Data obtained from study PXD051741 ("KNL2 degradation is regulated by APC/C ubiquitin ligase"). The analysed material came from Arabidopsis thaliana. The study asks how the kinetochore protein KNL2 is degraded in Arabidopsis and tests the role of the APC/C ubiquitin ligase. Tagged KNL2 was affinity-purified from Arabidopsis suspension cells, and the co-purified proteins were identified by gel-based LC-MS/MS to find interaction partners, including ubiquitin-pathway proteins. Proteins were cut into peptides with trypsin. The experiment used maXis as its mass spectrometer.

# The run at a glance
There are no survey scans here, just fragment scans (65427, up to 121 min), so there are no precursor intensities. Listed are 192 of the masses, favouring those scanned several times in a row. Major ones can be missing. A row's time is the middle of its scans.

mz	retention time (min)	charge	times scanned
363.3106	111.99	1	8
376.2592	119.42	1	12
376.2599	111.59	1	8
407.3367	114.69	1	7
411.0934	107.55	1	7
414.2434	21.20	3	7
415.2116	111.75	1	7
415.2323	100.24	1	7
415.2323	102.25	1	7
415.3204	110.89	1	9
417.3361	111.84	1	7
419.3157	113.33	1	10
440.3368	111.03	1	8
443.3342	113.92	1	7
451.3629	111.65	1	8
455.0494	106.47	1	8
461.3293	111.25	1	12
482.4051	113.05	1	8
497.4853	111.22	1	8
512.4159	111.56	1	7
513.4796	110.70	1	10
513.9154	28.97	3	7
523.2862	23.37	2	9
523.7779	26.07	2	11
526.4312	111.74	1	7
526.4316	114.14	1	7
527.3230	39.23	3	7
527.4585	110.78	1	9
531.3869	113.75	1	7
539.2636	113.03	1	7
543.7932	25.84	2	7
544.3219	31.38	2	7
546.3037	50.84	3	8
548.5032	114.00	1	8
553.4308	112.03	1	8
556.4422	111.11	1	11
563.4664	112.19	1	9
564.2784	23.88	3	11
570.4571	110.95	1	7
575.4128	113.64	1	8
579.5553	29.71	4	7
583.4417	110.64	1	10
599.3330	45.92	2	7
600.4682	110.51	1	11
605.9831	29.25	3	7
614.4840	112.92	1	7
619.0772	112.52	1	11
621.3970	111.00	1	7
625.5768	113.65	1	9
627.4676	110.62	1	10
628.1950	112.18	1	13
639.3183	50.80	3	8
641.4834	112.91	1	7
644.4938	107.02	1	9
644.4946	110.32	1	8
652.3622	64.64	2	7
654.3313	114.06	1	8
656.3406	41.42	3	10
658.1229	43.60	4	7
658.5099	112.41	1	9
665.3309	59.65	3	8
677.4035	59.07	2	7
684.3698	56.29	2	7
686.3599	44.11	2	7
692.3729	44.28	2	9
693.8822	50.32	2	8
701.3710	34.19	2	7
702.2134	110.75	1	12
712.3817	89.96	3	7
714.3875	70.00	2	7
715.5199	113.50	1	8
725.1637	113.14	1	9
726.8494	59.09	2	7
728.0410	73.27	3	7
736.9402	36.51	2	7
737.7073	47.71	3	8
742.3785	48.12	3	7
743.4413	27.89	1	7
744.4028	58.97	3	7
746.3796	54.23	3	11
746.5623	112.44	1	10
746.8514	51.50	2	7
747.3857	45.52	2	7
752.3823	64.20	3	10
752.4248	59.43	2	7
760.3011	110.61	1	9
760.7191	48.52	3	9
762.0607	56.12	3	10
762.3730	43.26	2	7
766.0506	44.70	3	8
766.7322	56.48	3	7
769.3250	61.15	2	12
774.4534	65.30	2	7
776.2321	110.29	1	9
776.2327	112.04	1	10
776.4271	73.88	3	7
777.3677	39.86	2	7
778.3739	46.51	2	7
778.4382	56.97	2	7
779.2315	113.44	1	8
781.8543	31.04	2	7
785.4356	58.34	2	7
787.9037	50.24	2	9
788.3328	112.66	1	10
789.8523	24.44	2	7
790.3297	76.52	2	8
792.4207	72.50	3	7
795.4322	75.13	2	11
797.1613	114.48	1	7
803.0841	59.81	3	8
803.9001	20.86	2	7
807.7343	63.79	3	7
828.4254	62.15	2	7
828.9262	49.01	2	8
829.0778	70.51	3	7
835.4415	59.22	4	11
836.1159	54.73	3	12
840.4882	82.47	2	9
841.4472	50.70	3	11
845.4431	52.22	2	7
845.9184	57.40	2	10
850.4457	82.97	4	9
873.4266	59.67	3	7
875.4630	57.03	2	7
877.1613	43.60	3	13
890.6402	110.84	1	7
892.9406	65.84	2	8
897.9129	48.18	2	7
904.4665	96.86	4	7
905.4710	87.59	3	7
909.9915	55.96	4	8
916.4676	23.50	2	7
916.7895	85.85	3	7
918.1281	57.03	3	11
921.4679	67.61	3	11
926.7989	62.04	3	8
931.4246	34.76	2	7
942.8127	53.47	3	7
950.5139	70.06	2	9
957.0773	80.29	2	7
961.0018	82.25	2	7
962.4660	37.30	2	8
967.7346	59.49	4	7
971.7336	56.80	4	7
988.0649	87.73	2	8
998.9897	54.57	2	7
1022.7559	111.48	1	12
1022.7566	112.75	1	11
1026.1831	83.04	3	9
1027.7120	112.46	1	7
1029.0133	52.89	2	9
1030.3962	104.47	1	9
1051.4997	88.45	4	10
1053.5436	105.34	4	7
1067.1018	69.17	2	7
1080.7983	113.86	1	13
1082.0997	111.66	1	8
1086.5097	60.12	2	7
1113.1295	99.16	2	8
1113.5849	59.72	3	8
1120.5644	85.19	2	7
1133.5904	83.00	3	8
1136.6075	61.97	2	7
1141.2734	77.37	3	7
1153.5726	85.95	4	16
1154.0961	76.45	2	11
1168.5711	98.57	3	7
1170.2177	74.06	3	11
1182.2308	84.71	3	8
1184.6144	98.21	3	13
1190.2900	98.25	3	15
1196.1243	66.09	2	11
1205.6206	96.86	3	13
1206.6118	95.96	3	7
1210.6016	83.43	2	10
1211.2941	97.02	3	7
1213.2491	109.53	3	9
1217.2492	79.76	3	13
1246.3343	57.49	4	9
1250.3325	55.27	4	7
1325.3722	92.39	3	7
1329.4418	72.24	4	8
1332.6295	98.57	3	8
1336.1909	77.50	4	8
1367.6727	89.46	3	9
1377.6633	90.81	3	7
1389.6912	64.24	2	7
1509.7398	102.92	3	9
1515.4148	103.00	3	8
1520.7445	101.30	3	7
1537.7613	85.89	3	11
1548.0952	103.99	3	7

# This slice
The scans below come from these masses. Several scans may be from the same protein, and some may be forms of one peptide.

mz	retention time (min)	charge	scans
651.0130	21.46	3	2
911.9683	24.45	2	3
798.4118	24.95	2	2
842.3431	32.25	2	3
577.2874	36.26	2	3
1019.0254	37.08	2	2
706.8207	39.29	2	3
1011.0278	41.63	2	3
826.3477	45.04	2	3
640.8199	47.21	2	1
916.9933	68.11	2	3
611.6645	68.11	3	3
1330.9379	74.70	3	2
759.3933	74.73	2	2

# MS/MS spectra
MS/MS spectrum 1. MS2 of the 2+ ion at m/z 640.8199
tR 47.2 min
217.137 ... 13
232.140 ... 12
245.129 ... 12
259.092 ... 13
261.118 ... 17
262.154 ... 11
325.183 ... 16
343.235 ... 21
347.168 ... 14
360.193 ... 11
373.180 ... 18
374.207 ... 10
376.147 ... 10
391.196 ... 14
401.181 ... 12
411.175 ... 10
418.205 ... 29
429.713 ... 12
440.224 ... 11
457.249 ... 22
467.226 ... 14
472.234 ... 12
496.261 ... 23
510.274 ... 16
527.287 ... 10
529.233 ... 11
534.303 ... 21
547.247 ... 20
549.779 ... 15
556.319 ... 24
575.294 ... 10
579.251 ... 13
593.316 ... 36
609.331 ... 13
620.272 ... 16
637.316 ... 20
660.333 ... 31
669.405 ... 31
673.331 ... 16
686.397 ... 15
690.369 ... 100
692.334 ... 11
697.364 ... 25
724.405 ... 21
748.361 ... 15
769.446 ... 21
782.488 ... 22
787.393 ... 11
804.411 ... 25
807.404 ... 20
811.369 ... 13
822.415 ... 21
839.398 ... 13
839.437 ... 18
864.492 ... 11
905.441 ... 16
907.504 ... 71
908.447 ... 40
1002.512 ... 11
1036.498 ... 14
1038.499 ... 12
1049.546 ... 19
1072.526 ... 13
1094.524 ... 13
Candidate peptides:
- MLQTFLEAN(+0.98)GR (confidence 98%)
Fragment assignments:
217.137	a(2)
232.140	y(2)
245.129	b(2)
347.168	y(3)
401.181	y(4)-NH3
418.205	y(4)
529.233	y(5)-H2O
547.247	y(5)
575.294	y(10)²⁺
660.333	y(6)
807.404	y(7)
908.447	y(8)
1036.498	y(9)

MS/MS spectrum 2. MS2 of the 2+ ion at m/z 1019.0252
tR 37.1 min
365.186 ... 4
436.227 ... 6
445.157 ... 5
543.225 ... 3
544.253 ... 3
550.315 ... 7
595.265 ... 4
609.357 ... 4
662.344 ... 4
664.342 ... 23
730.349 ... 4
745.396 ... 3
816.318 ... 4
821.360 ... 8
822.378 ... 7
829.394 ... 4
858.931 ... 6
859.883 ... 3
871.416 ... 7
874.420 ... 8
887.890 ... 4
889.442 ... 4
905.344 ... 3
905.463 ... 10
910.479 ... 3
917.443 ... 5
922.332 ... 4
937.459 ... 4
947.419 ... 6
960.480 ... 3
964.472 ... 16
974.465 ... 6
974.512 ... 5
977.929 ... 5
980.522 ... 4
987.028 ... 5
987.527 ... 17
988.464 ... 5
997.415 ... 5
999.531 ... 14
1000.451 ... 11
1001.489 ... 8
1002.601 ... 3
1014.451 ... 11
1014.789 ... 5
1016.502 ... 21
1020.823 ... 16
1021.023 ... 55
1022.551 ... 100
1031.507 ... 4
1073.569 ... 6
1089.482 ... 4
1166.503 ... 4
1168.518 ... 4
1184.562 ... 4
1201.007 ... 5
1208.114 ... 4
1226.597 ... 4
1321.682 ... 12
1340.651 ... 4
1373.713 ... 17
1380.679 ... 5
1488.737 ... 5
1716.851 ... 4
Candidate peptides:
- NIHALDPQAIPTTAAM(+15.99)ASAK (confidence 90%)
Fragment assignments:
365.186	b(3)
436.227	b(4)
664.342	b(6)
889.442	b(8)
905.463	y(18)²⁺
937.459	b(19)-NH3²⁺
960.480	b(9)
964.472	y(10)
987.028	parent-CH4SO²⁺
1073.569	b(10)
1373.713	y(14)
1488.737	y(15)

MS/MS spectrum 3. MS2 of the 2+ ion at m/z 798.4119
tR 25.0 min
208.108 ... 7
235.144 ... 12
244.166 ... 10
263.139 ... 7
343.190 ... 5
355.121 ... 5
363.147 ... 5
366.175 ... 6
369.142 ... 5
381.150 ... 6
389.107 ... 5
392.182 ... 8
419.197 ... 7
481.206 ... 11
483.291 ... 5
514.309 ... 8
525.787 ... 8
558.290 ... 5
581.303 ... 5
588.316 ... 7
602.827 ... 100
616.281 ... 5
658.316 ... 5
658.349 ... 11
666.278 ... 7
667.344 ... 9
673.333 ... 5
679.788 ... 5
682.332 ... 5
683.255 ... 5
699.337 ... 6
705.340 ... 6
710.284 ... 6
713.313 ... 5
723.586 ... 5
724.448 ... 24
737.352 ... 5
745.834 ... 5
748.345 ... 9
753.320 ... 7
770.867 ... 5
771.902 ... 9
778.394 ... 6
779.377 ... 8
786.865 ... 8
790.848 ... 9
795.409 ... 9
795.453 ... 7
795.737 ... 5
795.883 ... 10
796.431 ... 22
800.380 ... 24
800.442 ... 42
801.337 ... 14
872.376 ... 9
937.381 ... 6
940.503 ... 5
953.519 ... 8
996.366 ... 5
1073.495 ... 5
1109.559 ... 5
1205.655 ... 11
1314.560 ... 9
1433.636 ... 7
Candidate peptides:
- YVEPGPGGDPIRNPK (confidence 99%)
Fragment assignments:
235.144	a(2)
244.166	y(2)
263.139	b(2)
366.175	internal PGPGG
392.182	b(3)
481.206	internal PGPGGD
514.309	y(4)
525.787	y(10)²⁺
602.827	y(12)²⁺
658.349	y(13)-H2O²⁺
667.344	y(13)²⁺
724.448	y(6)
872.376	b(9)
953.519	y(9)

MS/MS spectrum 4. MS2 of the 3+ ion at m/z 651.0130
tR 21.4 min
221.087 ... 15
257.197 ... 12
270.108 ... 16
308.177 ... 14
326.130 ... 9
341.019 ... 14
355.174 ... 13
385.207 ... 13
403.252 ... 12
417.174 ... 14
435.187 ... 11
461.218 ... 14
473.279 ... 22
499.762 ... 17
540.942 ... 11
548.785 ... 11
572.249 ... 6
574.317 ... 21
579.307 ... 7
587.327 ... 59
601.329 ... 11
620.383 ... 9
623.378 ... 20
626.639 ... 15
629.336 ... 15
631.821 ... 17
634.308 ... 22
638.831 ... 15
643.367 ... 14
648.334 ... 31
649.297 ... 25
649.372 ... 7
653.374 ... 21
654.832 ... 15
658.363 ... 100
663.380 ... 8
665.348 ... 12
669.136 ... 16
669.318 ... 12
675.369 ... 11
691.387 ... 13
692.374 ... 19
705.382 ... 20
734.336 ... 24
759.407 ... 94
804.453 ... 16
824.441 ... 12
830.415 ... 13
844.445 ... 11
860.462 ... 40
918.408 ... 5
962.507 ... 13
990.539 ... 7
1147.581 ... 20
Candidate peptides:
- KKPSSYIADTTTANAQVR (confidence 99%)
Fragment assignments:
257.197	b(2)
435.187	internal PSSY
473.279	y(4)
587.327	y(5)
638.831	b(12)-NH3²⁺
658.363	y(6)
663.380	a(6)
691.387	b(6)
759.407	y(7)
804.453	b(7)
830.415	b(16)-H2O²⁺
860.462	y(8)
990.539	b(9)
1147.581	y(11)

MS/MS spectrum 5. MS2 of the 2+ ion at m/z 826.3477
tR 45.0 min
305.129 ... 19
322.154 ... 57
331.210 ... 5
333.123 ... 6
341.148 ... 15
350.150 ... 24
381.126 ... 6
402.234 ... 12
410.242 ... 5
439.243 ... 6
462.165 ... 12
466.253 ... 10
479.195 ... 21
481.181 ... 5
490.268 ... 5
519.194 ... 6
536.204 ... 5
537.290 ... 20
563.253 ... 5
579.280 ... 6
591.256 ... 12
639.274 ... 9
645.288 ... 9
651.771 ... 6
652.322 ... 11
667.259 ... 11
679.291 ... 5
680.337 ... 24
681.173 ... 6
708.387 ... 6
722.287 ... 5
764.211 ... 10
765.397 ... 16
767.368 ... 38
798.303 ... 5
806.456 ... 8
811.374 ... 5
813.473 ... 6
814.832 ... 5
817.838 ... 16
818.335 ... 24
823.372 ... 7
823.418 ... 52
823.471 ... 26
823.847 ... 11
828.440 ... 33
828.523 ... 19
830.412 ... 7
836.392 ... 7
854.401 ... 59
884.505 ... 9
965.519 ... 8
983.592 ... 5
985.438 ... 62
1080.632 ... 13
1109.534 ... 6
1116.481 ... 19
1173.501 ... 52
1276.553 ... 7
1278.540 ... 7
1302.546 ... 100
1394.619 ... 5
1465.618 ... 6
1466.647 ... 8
Candidate peptides:
- WYEGMMSSGYEGVR (confidence 99%)
Fragment assignments:
322.154	a(2)
331.210	y(3)
350.150	b(2)
479.195	b(3)
536.204	b(4)
651.771	y(12)²⁺
667.259	b(5)
680.337	y(6)
767.368	y(7)
798.303	b(6)
817.838	parent-NH3²⁺
818.335	parent-NH3²⁺ iso1
836.392	y(8)-H2O
854.401	y(8)
985.438	y(9)
1116.481	y(10)
1173.501	y(11)
1302.546	y(12)
1465.618	y(13)
Probably co-isolated: EDGVQGHPVSASTEPVAVEPDILK (3+, m/z 825.42): y(7) 813.473, y(8) 884.505, y(10) 1080.632, b(14) 1394.619

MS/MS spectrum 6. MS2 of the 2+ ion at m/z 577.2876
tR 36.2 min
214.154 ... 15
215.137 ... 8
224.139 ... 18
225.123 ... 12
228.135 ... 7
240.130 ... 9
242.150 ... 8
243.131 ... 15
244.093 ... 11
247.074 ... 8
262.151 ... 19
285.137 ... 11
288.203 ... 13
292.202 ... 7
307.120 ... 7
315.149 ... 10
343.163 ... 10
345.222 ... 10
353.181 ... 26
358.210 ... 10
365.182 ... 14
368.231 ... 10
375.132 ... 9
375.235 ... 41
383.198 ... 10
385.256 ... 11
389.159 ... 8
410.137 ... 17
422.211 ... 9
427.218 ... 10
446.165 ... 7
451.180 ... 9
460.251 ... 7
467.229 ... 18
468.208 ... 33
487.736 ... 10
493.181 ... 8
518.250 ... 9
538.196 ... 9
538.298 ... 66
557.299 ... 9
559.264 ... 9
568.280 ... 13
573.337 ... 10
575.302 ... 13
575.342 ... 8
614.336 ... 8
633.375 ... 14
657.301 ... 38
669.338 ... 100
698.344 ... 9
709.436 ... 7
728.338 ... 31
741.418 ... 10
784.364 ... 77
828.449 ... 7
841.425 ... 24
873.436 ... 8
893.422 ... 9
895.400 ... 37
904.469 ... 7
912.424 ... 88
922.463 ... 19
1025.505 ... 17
Candidate peptides:
- QLQDMYLSR (confidence 99%)
Fragment assignments:
214.154	a(2)
224.139	b(2)-H2O
225.123	b(2)-NH3
242.150	b(2)
244.093	internal QD
247.074	internal DM
262.151	y(2)
353.181	b(3)-NH3
358.210	y(3)-NH3
375.132	internal QDM
375.235	y(3)
410.137	internal DMY
467.229	b(4)-H2O
468.208	b(4)-NH3
538.196	internal QDMY
538.298	y(4)
568.280	parent-H2O²⁺
669.338	y(5)
784.364	y(6)
895.400	y(7)-NH3
912.424	y(7)
1025.505	y(8)

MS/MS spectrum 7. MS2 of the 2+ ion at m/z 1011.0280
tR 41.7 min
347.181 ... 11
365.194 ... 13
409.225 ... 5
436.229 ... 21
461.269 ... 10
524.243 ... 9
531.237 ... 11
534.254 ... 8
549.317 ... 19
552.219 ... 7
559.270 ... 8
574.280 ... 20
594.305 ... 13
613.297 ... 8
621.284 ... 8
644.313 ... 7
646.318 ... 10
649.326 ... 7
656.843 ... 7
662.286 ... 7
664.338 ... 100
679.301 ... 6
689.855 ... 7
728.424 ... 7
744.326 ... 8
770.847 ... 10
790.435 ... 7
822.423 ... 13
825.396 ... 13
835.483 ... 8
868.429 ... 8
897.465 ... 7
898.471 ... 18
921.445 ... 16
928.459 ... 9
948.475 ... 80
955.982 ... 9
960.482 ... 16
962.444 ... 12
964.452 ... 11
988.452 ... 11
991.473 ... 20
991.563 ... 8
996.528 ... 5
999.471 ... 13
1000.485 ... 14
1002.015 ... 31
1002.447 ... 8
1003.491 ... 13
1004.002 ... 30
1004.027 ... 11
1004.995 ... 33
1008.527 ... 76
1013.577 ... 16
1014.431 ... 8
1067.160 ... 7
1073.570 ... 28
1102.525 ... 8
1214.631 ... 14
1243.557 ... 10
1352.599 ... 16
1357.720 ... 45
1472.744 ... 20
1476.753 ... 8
Relative to scan 2, this peptide measures about 15.99 Da lighter. Shared peaks include scan 2's b(3), b(4), b(6), b(9) and b(10). Shifted by that mass, divided by the ion's charge: scan 2's y(10) to 948.475, y(14) to 1357.720, y(15) to 1472.744, y(18)²⁺ to 897.465.
Candidate peptides:
- NIHALDPQAIPTTAAMASAK (confidence 90%)
Fragment assignments:
347.181	b(3)-H2O
365.194	b(3)
436.229	b(4)
549.317	b(5)
649.326	y(7)
664.338	b(6)
897.465	y(18)²⁺
948.475	y(10)
960.482	b(9)
1002.015	parent-H2O²⁺
1073.570	b(10)
1357.720	y(14)
1472.744	y(15)

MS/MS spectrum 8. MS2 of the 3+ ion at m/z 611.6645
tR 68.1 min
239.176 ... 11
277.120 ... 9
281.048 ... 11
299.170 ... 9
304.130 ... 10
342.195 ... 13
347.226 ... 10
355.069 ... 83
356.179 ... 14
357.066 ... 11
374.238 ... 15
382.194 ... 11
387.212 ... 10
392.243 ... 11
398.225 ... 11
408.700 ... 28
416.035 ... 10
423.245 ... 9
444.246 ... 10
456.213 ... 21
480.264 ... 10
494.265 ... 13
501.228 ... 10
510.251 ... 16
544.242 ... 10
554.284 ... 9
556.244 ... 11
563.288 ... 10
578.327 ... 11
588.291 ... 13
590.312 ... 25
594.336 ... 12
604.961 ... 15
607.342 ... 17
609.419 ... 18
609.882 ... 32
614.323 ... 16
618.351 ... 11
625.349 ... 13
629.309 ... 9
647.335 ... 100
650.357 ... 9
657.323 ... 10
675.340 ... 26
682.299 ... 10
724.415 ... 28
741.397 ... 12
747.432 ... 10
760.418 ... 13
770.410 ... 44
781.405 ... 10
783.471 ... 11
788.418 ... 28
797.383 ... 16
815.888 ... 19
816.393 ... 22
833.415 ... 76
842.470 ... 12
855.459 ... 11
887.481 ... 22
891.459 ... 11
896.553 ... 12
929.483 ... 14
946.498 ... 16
Candidate peptides:
- YPETIALVLWGTDNIK (confidence 90%)
Fragment assignments:
374.238	y(3)
408.700	y(7)-NH3²⁺
590.312	y(5)
647.335	y(6)
657.323	b(6)-H2O
675.340	b(6)
760.418	a(7)
770.410	b(7)-H2O
788.418	b(7)
816.393	y(7)-NH3
833.415	y(7)
887.481	b(8)
929.483	y(8)-NH3
946.498	y(8)

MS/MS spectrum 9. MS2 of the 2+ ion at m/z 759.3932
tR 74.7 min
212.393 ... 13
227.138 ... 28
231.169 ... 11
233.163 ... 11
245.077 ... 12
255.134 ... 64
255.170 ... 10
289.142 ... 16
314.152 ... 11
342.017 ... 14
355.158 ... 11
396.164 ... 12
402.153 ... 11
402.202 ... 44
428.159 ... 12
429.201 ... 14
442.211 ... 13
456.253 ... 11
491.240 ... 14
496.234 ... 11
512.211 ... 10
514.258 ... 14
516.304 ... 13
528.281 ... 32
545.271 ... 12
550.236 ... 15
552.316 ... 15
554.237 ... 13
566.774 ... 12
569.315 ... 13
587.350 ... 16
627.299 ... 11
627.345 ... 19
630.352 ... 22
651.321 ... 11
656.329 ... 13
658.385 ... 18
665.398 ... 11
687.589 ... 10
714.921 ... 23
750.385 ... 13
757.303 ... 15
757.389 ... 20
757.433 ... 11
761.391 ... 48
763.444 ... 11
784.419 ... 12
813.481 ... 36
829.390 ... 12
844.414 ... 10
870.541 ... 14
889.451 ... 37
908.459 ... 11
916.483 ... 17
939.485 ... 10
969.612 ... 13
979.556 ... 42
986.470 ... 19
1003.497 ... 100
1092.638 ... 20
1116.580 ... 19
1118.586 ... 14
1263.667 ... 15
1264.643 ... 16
Candidate peptides:
- (+26.02)-DLFINQMNLLDR (confidence 85%)
Fragment assignments:
227.138	a(2)
255.134	b(2)
402.202	b(3)
516.304	y(4)
630.352	y(5)
750.385	parent-H2O²⁺
757.389	b(6)
761.391	y(6)
889.451	y(7)
986.470	y(8)-NH3
1003.497	y(8)
1116.580	y(9)
1263.667	y(10)

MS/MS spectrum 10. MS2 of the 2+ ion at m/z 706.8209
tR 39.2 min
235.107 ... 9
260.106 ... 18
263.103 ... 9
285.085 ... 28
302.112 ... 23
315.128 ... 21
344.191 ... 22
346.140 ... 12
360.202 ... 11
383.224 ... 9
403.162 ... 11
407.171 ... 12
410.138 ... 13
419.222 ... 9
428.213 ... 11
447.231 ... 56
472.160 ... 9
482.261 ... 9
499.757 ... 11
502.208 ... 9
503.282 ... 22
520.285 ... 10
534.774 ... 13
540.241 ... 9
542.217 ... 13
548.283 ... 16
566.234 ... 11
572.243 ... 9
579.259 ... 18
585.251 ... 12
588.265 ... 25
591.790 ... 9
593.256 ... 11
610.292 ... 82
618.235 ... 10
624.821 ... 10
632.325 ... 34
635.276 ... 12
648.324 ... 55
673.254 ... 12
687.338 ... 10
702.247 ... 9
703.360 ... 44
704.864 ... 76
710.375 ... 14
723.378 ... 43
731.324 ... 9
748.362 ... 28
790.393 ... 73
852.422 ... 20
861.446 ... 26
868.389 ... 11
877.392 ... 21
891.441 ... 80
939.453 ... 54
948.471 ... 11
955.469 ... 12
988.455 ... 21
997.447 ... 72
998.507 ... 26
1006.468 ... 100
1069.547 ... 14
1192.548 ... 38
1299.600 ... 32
Candidate peptides:
- GYWDTSAENIEK (confidence 99%)
Fragment assignments:
315.128	internal AEN
403.162	internal WDT
407.171	b(3)
428.213	internal AENI
503.282	y(4)
588.265	y(10)-NH3²⁺
632.325	y(5)
703.360	y(6)
790.393	y(7)
891.441	y(8)
988.455	y(9)-H2O
1006.468	y(9)
1192.548	y(10)

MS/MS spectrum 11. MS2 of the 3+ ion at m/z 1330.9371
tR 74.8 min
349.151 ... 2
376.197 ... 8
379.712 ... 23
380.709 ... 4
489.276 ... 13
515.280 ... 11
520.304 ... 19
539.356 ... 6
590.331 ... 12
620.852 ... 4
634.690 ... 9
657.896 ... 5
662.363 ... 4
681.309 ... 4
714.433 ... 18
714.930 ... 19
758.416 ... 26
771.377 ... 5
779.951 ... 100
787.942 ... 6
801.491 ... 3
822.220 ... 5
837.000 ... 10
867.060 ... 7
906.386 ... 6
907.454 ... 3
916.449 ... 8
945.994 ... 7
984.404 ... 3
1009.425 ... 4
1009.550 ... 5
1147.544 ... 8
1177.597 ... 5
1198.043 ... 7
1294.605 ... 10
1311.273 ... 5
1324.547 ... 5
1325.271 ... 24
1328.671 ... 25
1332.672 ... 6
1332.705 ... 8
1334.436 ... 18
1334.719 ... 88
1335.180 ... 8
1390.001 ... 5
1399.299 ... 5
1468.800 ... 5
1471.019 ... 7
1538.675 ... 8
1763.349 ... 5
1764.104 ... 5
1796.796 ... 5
Candidate peptides:
- LSNTVGWSATSGQVDNWVYEEANSTFIQDEEMLNR (confidence 60%)
Fragment assignments:
515.280	b(5)
906.386	y(7)
916.449	b(9)
1147.544	y(9)
1294.605	y(10)
1325.271	parent-NH3³⁺
1796.796	y(15)

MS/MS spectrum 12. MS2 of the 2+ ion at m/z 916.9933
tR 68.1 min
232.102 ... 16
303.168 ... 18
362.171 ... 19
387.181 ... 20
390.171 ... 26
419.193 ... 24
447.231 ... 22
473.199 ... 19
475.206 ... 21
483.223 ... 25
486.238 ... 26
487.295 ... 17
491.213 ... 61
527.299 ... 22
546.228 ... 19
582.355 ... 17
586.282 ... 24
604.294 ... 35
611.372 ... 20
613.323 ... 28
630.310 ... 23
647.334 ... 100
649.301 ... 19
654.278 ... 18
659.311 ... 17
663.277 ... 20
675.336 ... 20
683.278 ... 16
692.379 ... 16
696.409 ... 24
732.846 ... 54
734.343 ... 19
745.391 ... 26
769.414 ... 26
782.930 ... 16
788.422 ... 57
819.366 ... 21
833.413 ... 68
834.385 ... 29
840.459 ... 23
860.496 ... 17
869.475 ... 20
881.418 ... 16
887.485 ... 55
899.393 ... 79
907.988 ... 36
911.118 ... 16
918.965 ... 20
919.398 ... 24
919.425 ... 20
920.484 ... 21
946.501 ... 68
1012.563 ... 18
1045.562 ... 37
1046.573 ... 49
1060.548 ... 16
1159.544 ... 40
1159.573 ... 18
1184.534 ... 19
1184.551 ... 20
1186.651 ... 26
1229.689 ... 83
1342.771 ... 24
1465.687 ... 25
Same neutral mass as scan 8, at another charge and at about the same time. Shared peaks include scan 8's b(6), b(7), b(8), y(6), y(7) and y(8).
Candidate peptides:
- YPETIALVLWGTDNIK (confidence 98%)
Fragment assignments:
362.171	a(3)
390.171	b(3)
473.199	b(4)-H2O
491.213	b(4)
586.282	b(5)-H2O
604.294	b(5)
630.310	y(6)-NH3
647.334	y(6)
675.336	b(6)
788.422	b(7)
833.413	y(7)
869.475	b(8)-H2O
887.485	b(8)
907.988	parent-H2O²⁺
946.501	y(8)
1045.562	y(9)
1046.573	y(9) iso1
1186.651	b(10)
1229.689	y(11)
1342.771	y(12)
Probably co-isolated: GEPSGMLFLSYMVEDR (2+, m/z 915.92): y(5) 649.301, b(8) 819.366, y(7) 899.393, y(9) 1159.544

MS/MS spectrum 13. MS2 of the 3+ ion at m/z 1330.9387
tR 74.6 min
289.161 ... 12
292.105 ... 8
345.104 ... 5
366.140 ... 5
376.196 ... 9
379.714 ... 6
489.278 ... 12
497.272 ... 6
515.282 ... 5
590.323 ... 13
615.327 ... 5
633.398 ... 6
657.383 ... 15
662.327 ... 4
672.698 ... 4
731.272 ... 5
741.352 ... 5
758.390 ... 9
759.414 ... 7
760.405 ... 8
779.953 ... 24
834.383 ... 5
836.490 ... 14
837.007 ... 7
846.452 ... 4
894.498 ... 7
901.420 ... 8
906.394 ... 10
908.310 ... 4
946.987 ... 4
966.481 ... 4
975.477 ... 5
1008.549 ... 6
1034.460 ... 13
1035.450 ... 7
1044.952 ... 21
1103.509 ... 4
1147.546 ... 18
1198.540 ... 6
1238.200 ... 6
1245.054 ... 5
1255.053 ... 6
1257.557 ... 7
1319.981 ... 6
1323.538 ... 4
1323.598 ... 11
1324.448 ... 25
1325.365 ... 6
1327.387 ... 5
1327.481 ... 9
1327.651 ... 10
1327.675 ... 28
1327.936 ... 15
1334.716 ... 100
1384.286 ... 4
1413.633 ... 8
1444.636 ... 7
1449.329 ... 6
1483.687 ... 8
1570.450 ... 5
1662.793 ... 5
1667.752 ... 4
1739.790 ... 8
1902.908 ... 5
Candidate peptides:
- LSNTVGWSATSGQVDNWVYEEANSTFIQDEEMLNR (confidence 90%)
Fragment assignments:
289.161	y(2)
497.272	b(5)-H2O
515.282	b(5)
662.327	y(5)
741.352	b(7)-NH3
758.390	b(7)
834.383	y(14)²⁺
906.394	y(7)
1034.460	y(8)
1044.952	y(17)²⁺
1147.546	y(9)
1667.752	y(14)
1902.908	b(18)

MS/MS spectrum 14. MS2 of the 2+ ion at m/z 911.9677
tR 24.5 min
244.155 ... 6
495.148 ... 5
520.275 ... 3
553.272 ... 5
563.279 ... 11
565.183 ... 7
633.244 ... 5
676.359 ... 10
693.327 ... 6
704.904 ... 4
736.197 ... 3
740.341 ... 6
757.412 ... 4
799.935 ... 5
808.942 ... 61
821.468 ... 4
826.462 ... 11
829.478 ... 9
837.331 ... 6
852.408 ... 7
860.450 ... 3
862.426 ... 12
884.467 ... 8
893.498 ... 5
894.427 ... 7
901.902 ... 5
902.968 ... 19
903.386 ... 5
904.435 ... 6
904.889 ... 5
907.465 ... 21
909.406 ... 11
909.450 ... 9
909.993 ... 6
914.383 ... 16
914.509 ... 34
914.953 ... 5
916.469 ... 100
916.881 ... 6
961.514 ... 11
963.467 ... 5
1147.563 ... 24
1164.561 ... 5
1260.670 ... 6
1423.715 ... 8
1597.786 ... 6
Against scan 4, this peptide measures about 128.10 Da lighter. The peaks in common include that scan's y(8) and y(11). Shifted by that mass: scan 4's b(6) to 563.279 (b(5) here), b(7) to 676.359 (b(6) here), b(9) to 862.426 (b(8) here).
Candidate peptides:
- KPSSYIADTTTANAQVR (confidence 90%)
Fragment assignments:
563.279	b(5)
676.359	b(6)
860.450	y(8)
862.426	b(8)
902.968	parent-H2O²⁺
961.514	y(9)
963.467	b(9)
1147.563	y(11)
1260.670	y(12)
1423.715	y(13)
1597.786	y(15)

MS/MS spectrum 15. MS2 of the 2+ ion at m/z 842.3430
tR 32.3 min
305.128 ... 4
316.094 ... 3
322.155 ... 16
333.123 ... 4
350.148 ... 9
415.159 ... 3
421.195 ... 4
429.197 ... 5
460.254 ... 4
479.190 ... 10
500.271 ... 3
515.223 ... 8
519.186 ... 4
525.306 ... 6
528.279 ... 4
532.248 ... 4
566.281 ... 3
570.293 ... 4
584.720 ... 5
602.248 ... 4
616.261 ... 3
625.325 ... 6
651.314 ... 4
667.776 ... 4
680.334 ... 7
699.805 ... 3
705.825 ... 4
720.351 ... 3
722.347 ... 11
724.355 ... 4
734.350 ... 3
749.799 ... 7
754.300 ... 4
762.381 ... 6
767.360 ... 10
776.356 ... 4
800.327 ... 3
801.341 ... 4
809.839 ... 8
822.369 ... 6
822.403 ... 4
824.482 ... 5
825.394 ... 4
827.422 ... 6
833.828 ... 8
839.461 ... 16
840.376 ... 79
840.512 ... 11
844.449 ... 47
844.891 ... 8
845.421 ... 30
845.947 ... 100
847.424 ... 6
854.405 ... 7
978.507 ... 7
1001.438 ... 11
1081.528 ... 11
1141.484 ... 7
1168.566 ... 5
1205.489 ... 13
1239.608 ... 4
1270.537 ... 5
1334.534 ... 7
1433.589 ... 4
Against scan 5, this peptide measures about 31.99 Da heavier. Recurring here: that scan's b(2), b(3), y(6), y(7) and y(8). Shifted by that mass, divided by the ion's charge: that scan's y(11) to 1205.489, y(12) to 1334.534, y(12)²⁺ to 667.776.
Candidate peptides:
- WYEGM(+15.99)M(+15.99)SSGYEGVR (confidence 99%)
Fragment assignments:
322.155	a(2)
350.148	b(2)
460.254	y(4)
479.190	b(3)
667.776	y(12)²⁺
680.334	y(6)
767.360	y(7)
833.828	parent-NH3²⁺
854.405	y(8)
1001.438	y(9)
1205.489	y(11)
1270.537	y(12)-CH4SO
1334.534	y(12)
1433.589	y(13)-CH4SO

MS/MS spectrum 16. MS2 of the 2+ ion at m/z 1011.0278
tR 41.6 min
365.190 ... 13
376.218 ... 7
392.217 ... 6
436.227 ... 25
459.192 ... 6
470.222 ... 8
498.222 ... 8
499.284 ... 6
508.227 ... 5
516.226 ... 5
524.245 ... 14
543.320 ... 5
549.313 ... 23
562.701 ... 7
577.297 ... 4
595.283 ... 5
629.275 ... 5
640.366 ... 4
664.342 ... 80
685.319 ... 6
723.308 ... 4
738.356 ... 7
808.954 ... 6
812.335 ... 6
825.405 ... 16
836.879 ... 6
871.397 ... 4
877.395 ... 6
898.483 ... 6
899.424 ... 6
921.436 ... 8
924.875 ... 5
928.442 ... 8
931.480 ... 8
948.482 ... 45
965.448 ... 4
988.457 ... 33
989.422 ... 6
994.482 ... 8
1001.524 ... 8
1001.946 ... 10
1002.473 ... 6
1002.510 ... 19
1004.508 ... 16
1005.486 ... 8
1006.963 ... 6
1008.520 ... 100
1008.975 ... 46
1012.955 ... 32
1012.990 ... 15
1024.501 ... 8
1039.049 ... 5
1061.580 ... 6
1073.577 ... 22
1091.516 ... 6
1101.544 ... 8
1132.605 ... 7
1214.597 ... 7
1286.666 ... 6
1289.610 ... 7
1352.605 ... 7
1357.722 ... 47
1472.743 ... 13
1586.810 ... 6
Same precursor as scan 7 and at about the same time. The peaks in common include scan 7's b(3), b(4), b(5), b(6), b(10), y(10), y(14) and y(15).
Candidate peptides:
- NIHALDPQAIPTTAAMASAK (confidence 90%)
Fragment assignments:
365.190	b(3)
376.218	y(4)
436.227	b(4)
549.313	b(5)
577.297	b(11)-NH3²⁺
664.342	b(6)
948.482	y(10)
1002.510	parent-NH3²⁺
1061.580	y(11)
1073.577	b(10)
1132.605	y(12)
1357.722	y(14)
1472.743	y(15)

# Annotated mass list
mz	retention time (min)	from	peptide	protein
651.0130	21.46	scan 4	KKPSSYIADTTTANAQVR	CHLH
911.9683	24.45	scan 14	KPSSYIADTTTANAQVR	CHLH
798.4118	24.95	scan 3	YVEPGPGGDPIRNPK	CHLH
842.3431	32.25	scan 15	WYEGM(+15.99)M(+15.99)SSGYEGVR	CHLH
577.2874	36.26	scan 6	QLQDMYLSR	CHLH
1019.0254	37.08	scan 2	NIHALDPQAIPTTAAM(+15.99)ASAK	CHLH
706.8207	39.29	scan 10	GYWDTSAENIEK	CHLH
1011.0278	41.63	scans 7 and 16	NIHALDPQAIPTTAAMASAK	CHLH
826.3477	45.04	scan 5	WYEGMMSSGYEGVR	CHLH
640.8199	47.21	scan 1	MLQTFLEAN(+0.98)GR	CHLH
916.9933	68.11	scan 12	YPETIALVLWGTDNIK	CHLH
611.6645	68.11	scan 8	YPETIALVLWGTDNIK	CHLH
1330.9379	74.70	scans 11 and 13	LSNTVGWSATSGQVDNWVYEEANSTFIQDEEMLNR	CHLH
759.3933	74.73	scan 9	(+26.02)-DLFINQMNLLDR	CHLH

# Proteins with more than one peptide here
- Scans 1, 2, 3, 4, 5, 6, 7, 8, 9, 10, 12, 13, 14, 15 and 16: 11 peptides of Magnesium-chelatase subunit ChlH, chloroplastic (CHLH, Q9FNB0). These scans cover residues 966-980, 987-1006, 1024-1039, 1092-1103, 1168-1176, 1241-1258, 1277-1290, 1296-1330 and 1342-1364 of its 1381 residues. Scan 11 may belong here too.